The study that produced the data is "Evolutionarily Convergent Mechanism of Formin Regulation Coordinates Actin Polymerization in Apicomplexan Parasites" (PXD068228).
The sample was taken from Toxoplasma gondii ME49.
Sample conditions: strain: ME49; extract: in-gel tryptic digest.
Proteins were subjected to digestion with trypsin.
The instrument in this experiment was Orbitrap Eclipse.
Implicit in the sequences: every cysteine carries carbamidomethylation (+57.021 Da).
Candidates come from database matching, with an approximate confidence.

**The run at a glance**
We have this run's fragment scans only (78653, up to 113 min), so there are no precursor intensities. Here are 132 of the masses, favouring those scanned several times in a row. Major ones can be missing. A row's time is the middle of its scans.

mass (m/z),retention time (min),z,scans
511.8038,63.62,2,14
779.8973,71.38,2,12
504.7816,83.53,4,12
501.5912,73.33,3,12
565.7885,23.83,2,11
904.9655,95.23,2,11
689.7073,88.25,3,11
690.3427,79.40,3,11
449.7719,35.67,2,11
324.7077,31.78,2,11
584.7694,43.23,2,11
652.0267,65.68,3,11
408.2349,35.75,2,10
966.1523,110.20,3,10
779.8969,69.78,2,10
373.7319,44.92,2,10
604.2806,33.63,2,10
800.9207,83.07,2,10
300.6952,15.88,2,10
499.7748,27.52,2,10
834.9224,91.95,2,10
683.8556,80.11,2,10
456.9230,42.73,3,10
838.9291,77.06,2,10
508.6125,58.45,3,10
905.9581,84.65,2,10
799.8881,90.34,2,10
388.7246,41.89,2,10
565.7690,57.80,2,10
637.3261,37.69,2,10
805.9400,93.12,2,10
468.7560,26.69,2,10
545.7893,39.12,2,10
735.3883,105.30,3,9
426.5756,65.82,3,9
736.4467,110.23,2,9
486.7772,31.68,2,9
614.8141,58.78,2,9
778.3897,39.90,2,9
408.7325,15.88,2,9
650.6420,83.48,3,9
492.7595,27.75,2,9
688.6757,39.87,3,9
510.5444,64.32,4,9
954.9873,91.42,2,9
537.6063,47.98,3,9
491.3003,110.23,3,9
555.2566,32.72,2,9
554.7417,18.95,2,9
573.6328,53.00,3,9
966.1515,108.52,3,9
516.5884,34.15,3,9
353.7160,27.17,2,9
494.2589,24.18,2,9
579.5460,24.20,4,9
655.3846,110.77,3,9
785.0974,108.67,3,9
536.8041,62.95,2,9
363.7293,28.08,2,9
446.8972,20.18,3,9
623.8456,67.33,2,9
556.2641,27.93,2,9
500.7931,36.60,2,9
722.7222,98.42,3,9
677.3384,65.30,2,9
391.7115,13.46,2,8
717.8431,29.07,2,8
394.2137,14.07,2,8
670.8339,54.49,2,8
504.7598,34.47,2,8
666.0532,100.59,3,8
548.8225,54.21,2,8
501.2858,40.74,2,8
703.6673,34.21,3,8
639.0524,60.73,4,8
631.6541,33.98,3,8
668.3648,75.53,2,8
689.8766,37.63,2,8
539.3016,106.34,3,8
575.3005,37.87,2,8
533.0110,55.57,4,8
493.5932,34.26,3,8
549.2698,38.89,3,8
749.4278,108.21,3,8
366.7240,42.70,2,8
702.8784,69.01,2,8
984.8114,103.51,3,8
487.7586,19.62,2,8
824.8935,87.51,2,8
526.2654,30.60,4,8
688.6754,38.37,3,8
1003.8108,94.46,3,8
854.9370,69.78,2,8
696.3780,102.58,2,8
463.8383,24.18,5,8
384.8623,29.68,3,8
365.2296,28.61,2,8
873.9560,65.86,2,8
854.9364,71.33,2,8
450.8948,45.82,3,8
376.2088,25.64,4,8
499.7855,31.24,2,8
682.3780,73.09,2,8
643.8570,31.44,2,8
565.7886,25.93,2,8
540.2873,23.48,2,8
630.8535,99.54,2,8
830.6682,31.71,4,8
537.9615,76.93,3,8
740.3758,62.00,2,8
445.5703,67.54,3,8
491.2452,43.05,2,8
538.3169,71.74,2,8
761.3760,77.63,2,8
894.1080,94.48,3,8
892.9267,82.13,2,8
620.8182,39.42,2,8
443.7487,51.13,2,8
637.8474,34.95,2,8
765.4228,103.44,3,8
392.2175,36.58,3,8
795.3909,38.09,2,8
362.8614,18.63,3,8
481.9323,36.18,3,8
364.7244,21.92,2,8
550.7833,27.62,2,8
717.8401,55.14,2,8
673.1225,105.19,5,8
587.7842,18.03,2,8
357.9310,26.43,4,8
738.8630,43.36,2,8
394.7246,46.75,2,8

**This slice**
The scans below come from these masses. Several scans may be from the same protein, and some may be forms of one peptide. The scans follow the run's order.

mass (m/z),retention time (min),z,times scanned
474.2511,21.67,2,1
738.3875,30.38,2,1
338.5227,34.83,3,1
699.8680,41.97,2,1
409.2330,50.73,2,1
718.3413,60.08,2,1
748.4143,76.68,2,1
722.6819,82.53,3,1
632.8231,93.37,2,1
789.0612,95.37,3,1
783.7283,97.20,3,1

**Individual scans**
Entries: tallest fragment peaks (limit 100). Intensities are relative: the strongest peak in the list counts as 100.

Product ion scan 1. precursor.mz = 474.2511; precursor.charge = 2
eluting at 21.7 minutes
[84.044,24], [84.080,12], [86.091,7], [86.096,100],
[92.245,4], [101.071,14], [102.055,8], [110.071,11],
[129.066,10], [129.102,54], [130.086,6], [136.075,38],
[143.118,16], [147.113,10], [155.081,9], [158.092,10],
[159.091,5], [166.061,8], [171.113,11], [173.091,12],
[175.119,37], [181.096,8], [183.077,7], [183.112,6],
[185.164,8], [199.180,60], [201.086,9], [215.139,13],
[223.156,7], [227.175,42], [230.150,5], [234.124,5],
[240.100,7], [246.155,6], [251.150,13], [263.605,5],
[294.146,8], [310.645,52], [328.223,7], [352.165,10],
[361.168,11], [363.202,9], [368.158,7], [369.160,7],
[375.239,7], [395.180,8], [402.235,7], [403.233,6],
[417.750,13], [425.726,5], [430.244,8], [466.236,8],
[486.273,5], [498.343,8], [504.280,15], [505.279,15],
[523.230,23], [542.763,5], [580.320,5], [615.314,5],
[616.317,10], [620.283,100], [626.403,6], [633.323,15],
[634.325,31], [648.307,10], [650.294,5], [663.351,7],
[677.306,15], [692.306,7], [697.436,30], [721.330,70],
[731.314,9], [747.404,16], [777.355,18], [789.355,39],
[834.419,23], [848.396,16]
Peaks accounted for: y1 (175.119) | y3 (363.202) | y4 (523.230) | y5 (620.283) | y5++ (310.645) | y6 (721.330) | y6++ (361.168) | y7 (834.419) | b2 (227.175) | b3 (328.223) | y1-NH3 (158.092) | y6-H2O++ (352.165) | a2 (199.180) | int. LT (215.139) | imm L/I (86.096)
Peptide: LLTPCSTR
How sure: almost certain
Other candidates: none

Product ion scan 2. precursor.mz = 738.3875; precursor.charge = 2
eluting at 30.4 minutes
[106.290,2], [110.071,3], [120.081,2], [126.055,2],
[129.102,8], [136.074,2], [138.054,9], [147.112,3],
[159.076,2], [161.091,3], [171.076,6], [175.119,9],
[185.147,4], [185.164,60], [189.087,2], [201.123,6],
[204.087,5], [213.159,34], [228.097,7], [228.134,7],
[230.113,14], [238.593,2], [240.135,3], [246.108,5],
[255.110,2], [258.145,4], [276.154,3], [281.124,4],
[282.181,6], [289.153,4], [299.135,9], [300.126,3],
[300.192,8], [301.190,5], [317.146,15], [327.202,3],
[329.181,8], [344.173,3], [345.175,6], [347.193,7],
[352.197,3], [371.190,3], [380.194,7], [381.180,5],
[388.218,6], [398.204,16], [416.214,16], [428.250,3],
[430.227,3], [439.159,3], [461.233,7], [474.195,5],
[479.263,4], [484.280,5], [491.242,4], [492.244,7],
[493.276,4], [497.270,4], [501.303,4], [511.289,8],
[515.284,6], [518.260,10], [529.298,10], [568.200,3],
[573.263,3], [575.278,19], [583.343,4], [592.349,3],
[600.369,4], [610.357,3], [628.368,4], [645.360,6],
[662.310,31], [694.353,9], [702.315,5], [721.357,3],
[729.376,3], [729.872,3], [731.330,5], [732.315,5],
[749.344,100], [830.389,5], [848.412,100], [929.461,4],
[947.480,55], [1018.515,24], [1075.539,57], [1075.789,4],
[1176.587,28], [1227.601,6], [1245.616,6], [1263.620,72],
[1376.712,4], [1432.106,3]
Peaks accounted for: y1 (147.112) | y2 (276.154) | y3 (347.193) | y4 (461.233) | y5 (518.260) | y6 (575.278) | y7 (662.310) | y8 (749.344) | y9 (848.412) | y10 (947.480) | y11 (1018.515) | y12 (1075.539) | y13 (1176.587) | y14 (1263.620) | y15 (1376.712) | b2 (213.159) | b3 (300.192) | b6 (529.298) | b7 (628.368) | y1-H2O (129.102) | y2-H2O (258.145) | y3-H2O (329.181) | y8-H2O (731.330) | y8-NH3 (732.315) | y10-H2O (929.461) | y14-H2O (1245.616) | b3-H2O (282.181) | b6-H2O (511.289) | b7-H2O (610.357) | a2 (185.164) | a6 (501.303) | a7 (600.369) | parent-NH3++ (729.872) | int. TG (159.076) | int. ST-CO (161.091) | int. ST-H2O (171.076) | int. ST (189.087) | int. LS (201.123) | int. STG-H2O (228.097) | int. GAV (228.134) | int. TGA (230.113) | int. STG (246.108) | int. STGA (317.146) | int. GAVV (327.202)
Peptide: VLSTGAVVSSGGNAEK
How sure: almost certain
Other candidates: none

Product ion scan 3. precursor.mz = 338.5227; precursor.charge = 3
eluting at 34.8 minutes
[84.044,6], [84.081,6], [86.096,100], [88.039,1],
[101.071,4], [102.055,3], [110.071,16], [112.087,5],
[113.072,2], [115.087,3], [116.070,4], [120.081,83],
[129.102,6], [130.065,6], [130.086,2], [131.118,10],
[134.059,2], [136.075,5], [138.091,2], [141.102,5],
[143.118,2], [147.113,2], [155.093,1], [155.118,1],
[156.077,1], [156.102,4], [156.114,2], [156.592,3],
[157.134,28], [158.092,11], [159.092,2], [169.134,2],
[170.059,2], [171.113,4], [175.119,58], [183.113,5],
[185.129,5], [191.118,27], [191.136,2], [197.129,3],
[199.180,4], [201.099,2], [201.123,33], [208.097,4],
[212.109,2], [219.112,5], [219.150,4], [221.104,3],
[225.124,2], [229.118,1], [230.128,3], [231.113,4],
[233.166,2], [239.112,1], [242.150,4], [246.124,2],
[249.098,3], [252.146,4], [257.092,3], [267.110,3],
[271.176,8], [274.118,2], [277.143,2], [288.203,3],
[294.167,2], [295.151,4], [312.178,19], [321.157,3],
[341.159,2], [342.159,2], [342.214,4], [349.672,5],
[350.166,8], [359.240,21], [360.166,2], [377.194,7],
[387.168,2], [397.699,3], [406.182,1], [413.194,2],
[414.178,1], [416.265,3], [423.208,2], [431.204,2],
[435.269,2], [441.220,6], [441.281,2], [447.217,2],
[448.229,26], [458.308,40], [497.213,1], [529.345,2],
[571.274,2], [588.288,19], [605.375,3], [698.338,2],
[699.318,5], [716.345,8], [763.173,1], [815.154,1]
Peaks accounted for: y1 (175.119) | y2 (312.178) | y2++ (156.592) | y3 (441.220) | y4 (588.288) | y5 (716.345) | b2 (185.129) | y1-NH3 (158.092) | y2-H2O (294.167) | y2-NH3 (295.151) | y3-H2O (423.208) | y3-H2O++ (212.109) | y5-H2O (698.338) | y5-NH3 (699.318) | y5-H2O++ (349.672) | y5-NH3++ (350.166) | a2 (157.134) | int. EH-CO (239.112) | int. LQ (242.150) | int. EH-H2O (249.098) | int. EH (267.110) | int. FEH (414.178) | imm E-H2O (84.044) | imm L/I (86.096) | imm Q (101.071) | imm E (102.055) | imm H (110.071) | imm R-NH3 (112.087) | imm F (120.081)
Peptide: ALLQFEHR
How sure: almost certain
Other candidates: none

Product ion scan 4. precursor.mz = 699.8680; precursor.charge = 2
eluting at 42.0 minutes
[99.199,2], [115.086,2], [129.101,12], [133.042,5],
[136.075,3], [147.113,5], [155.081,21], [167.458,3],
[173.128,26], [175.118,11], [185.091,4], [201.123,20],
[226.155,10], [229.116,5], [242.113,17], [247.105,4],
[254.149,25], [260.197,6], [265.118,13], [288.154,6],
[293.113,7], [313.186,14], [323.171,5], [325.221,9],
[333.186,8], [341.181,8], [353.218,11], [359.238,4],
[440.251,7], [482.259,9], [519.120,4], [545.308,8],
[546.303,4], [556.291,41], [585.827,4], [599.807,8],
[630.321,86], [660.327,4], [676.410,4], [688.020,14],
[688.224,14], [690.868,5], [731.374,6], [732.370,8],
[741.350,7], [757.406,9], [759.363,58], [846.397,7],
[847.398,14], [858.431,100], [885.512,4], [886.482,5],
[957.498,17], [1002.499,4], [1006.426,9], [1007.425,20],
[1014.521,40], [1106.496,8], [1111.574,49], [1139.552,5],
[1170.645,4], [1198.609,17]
Peaks accounted for: y1 (175.118) | y3 (333.186) | y6 (630.321) | y7 (759.363) | y8 (858.431) | y9 (957.498) | y10 (1014.521) | y11 (1111.574) | y11++ (556.291) | y12 (1198.609) | y12++ (599.807) | b2 (201.123) | b3 (288.154) | y7-H2O (741.350) | a2 (173.128) | parent-H2O++ (690.868) | int. PG (155.081) | int. SP (185.091) | int. VE (229.116) | int. SPG (242.113) | int. PGV (254.149) | int. SPGV (341.181) | int. PGVV (353.218) | int. PGVVE (482.259)
Peptide: SISPGVVEPAEASR
How sure: almost certain
Other candidates: none

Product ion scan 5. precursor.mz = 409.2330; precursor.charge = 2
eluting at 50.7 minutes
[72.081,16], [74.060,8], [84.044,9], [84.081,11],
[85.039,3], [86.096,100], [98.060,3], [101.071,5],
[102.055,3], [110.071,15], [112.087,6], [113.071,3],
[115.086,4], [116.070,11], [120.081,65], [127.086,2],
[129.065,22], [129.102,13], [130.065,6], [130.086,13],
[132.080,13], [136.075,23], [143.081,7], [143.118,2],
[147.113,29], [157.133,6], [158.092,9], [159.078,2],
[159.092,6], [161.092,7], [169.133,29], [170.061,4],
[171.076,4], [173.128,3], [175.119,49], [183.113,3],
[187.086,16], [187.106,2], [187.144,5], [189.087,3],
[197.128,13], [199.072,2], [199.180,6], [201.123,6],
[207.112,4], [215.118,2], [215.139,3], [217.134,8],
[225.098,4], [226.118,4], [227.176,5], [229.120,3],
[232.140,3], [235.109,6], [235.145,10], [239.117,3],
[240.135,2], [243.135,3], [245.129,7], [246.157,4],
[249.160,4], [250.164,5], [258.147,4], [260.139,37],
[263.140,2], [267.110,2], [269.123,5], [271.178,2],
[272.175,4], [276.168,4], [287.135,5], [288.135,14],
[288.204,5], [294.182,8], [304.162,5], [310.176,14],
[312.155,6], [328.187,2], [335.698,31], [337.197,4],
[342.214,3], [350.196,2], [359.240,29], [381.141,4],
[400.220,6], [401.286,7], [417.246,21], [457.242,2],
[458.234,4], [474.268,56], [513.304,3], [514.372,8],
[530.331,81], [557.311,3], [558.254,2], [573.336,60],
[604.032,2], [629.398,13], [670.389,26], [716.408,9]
Peaks accounted for: y1 (175.119) | y2 (246.157) | y3 (359.240) | y4 (474.268) | y5 (573.336) | y6 (670.389) | y6++ (335.698) | b2 (245.129) | y1-NH3 (158.092) | y3-NH3 (342.214) | y4-NH3 (457.242) | a2 (217.134) | int. PV-CO (169.133) | int. PV (197.128) | int. DL-CO (201.123) | int. DL (229.120) | int. PVD (312.155) | int. VDL (328.187) | imm V (72.081) | imm L/I (86.096) | imm R-NH3 (112.087) | imm F (120.081)
Peptide: FPVDLAR
How sure: almost certain
Other candidates: none

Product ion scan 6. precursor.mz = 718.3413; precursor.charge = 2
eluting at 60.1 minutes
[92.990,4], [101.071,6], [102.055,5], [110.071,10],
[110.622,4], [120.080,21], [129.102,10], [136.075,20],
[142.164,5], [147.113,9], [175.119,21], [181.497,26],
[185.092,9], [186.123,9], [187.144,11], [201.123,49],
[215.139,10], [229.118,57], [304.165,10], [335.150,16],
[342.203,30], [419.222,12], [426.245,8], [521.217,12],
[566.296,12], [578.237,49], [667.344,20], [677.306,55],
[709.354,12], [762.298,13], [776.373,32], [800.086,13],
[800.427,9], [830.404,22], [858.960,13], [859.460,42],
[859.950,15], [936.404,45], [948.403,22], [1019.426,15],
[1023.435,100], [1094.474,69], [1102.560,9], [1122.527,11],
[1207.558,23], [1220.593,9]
Peaks accounted for: y1 (175.119) | y2 (335.150) | y4 (521.217) | y5 (578.237) | y6 (677.306) | y7 (776.373) | y8 (936.404) | y9 (1023.435) | y10 (1094.474) | y11 (1207.558) | b2 (229.118) | b3 (342.203) | a2 (201.123) | imm E (102.055)
Peptide: DILASCVVGGECR
How sure: highly likely
Other candidates: none

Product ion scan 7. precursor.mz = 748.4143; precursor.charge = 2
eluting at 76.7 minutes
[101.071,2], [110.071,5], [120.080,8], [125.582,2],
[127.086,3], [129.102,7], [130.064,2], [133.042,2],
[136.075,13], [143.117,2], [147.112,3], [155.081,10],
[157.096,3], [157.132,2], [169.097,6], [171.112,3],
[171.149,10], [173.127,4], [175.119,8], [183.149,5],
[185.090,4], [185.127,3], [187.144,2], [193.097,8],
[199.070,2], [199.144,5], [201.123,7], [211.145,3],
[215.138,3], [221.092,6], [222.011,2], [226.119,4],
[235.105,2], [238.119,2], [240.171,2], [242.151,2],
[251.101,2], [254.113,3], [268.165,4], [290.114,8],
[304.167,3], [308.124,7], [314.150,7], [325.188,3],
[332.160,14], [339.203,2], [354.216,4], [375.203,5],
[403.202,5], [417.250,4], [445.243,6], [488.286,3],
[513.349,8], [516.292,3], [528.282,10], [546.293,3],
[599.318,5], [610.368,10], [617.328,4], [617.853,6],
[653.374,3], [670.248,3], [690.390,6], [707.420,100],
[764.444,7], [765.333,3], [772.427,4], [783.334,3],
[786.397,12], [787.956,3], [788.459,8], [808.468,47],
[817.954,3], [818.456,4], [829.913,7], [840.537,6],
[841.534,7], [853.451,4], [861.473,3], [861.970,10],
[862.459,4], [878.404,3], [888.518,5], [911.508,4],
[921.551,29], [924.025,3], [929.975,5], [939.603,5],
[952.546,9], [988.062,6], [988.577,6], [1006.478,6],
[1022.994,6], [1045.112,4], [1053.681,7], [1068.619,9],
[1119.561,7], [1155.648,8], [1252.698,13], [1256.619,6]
Peaks accounted for: y1 (175.119) | y6 (610.368) | y7 (707.420) | y7++ (354.216) | y8 (808.468) | y9 (921.551) | y10 (1068.619) | y11 (1155.648) | y12 (1252.698) | y7-NH3 (690.390) | y12-H2O++ (617.853) | y13-H2O++ (653.374) | b2-H2O (155.081) | b3-H2O (226.119) | int. GIA (242.151) | int. PGI (268.165) | int. PSF-H2O (314.150) | int. PSF (332.160) | int. PGIA (339.203) | int. PSFL (445.243) | int. PSFLT (546.293) | imm F (120.080)
Peptide: ATAPSFLTPPPGIAR
How sure: almost certain
Other candidates: none

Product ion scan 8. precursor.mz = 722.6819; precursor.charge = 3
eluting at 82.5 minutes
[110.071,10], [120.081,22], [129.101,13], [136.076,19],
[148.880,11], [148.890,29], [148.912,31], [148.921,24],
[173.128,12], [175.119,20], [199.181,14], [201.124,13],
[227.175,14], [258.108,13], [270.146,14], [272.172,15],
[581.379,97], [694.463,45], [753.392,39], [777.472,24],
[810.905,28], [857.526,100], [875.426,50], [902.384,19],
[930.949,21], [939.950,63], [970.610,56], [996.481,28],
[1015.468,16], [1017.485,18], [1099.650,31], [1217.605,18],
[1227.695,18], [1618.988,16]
Peaks accounted for: y1 (175.119) | y7 (777.472) | y14++ (753.392) | y15++ (810.905) | y16++ (875.426) | y17++ (939.950) | y17-H2O++ (930.949) | b3-H2O (270.146) | imm F (120.081)
Peptide: SSLEEDGDRVDADFSAALLR
How sure: highly likely
Other candidates: none
Probable second peptide in the scan: GCQELYLPVIPR/2 at m/z 722.88, with y2 (272.172) | y5 (581.379) | y6 (694.463) | y7 (857.526) | y8 (970.610) | y9 (1099.650)

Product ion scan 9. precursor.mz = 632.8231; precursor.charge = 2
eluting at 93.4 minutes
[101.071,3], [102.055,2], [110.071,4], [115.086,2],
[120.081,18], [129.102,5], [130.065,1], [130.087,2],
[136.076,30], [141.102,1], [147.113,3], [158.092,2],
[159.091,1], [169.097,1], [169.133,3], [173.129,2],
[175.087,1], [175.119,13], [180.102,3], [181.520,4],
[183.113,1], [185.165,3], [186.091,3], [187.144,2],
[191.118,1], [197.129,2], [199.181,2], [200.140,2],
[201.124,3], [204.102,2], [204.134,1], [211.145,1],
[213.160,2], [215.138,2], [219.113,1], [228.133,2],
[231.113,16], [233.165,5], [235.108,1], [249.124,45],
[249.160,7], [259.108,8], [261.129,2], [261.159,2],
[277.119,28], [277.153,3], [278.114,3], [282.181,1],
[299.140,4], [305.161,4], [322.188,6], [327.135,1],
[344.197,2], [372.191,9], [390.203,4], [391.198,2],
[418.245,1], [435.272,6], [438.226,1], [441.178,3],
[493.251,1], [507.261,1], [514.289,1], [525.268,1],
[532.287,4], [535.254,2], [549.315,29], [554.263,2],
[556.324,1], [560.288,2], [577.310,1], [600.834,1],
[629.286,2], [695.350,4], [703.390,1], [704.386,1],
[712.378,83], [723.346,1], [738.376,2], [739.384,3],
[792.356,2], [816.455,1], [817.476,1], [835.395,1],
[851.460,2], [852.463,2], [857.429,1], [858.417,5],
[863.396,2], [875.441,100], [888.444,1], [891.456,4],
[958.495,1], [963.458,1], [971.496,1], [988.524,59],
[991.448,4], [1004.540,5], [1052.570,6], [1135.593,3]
Peaks accounted for: y1 (175.119) | y2 (322.188) | y3 (435.272) | y4 (549.315) | y5 (712.378) | y6 (875.441) | y6++ (438.226) | y7 (988.524) | y8 (1135.593) | b2 (277.119) | b3 (390.203) | y1-NH3 (158.092) | y2-NH3 (305.161) | y3-NH3 (418.245) | y4-NH3 (532.287) | y5-NH3 (695.350) | y6-NH3 (858.417) | y7-NH3 (971.496) | b2-H2O (259.108) | b3-H2O (372.191) | b4-H2O (535.254) | a1 (102.055) | a2 (249.124) | int. NL-CO (200.140) | int. NL (228.133) | int. FL-CO (233.165) | int. LY-CO (249.160) | int. FL (261.159) | int. LY (277.153) | int. YN (278.114) | int. YY-CO (299.140) | int. YY (327.135) | int. YNL (391.198) | int. YYN (441.178) | int. LYYN (554.263) | imm F (120.081) | imm Y (136.076)
Peptide: EFLYYNLFR
How sure: almost certain
Other candidates: none

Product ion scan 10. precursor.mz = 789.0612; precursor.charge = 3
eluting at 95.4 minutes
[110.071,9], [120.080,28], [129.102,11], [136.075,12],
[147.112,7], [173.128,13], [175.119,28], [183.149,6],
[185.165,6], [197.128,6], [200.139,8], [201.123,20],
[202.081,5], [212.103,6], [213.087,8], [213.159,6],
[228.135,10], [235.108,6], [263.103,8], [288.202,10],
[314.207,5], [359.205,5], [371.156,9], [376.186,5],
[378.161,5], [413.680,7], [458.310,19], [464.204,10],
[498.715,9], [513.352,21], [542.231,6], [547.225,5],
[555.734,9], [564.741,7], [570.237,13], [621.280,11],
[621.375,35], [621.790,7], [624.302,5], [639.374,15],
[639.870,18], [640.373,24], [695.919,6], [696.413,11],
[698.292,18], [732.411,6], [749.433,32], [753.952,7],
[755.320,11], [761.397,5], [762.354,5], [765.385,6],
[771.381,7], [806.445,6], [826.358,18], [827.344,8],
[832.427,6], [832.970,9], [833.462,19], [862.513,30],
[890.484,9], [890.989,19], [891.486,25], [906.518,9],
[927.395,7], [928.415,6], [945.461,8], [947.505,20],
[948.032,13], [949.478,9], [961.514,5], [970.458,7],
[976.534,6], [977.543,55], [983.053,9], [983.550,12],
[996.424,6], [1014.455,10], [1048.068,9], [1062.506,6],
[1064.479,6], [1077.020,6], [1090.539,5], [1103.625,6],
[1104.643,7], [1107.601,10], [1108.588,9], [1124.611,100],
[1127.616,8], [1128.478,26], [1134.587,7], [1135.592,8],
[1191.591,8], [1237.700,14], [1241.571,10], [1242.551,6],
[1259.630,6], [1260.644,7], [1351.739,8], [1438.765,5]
Peaks accounted for: y1 (175.119) | y2 (288.202) | y4 (458.310) | y5 (621.375) | y6 (749.433) | y7 (862.513) | y8 (977.543) | y9 (1124.611) | y10 (1237.700) | y11 (1351.739) | y12 (1438.765) | b5 (570.237) | b6 (698.292) | b7 (755.320) | b7++ (378.161) | b8 (826.358) | b8++ (413.680) | b9 (927.395) | b9++ (464.204) | b11 (1128.478) | b11++ (564.741) | b12 (1241.571) | b12++ (621.280) | y6-NH3 (732.411) | y9-NH3 (1107.601) | y13-H2O++ (761.397) | b8-CH4SO (762.354) | b10-H2O (996.424) | b10-H2O++ (498.715) | b11-CH4SO (1064.479) | b11-H2O++ (555.734) | int. NI-CO (200.139) | int. SN (202.081) | int. NI (228.135) | int. FD-CO (235.108) | int. FD (263.103) | int. IFD (376.186) | imm H (110.071) | imm F (120.080) | imm Y (136.075)
Peptide: M(ox)HDGLQGATSNIFDLQYGLLR
How sure: almost certain
Other candidates: none

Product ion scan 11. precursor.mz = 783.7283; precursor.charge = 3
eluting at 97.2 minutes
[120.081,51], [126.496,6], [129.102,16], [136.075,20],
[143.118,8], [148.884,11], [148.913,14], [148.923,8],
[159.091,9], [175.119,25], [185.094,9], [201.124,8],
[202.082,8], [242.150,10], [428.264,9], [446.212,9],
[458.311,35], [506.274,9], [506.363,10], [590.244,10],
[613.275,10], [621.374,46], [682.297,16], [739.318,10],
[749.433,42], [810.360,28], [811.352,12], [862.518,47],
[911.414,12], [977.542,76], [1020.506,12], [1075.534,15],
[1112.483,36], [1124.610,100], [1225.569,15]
Compared with scan 10, this peptide measures about 16.00 Da lighter. Recurring here: scan 10's y1, y4, y5, y6, y7, y8 and y9. Shifted by that mass: scan 10's b6 to 682.297, b7 to 739.318, b8 to 810.360, b9 to 911.414, b11 to 1112.483.
Peaks accounted for: y1 (175.119) | y4 (458.311) | y5 (621.374) | y6 (749.433) | y7 (862.518) | y8 (977.542) | y9 (1124.610) | b6 (682.297) | b7 (739.318) | b8 (810.360) | b9 (911.414) | b11 (1112.483) | b12 (1225.569) | int. SN (202.082) | int. LQ (242.150) | imm F (120.081) | imm Y (136.075)
Peptide: MHDGLQGATSNIFDLQYGLLR
How sure: almost certain
Other candidates: none

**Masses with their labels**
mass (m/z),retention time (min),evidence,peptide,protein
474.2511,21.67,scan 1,LLTPCSTR,Nucleoporin autopeptidase (A0A125YI50)
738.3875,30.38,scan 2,VLSTGAVVSSGGNAEK,Nucleoporin autopeptidase (A0A125YI50)
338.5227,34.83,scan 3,ALLQFEHR,Nucleoporin autopeptidase (A0A125YI50)
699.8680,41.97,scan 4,SISPGVVEPAEASR,Nucleoporin autopeptidase (A0A125YI50)
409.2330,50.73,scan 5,FPVDLAR,Nucleoporin autopeptidase (A0A125YI50)
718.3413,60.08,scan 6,DILASCVVGGECR,Nucleoporin autopeptidase (A0A125YI50)
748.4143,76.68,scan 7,ATAPSFLTPPPGIAR,Nucleoporin autopeptidase (A0A125YI50)
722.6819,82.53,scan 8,SSLEEDGDRVDADFSAALLR,Nucleoporin autopeptidase (A0A125YI50)
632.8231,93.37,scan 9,EFLYYNLFR,Nucleoporin autopeptidase (A0A125YI50)
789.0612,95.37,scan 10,M(ox)HDGLQGATSNIFDLQYGLLR,Nucleoporin autopeptidase (A0A125YI50)
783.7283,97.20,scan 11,MHDGLQGATSNIFDLQYGLLR,Nucleoporin autopeptidase (A0A125YI50)

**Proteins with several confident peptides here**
- Scans 1, 2, 3, 4, 5, 6, 7, 8, 9, 10 and 11: 10 peptides of Nucleoporin autopeptidase (TGME49_259640, A0A125YI50). These scans cover residues 2104-2127, 2131-2138, 2159-2172, 2247-2262, 2320-2327, 2367-2387, 2758-2770, 2774-2780 and 2830-2849 of its 2894 residues.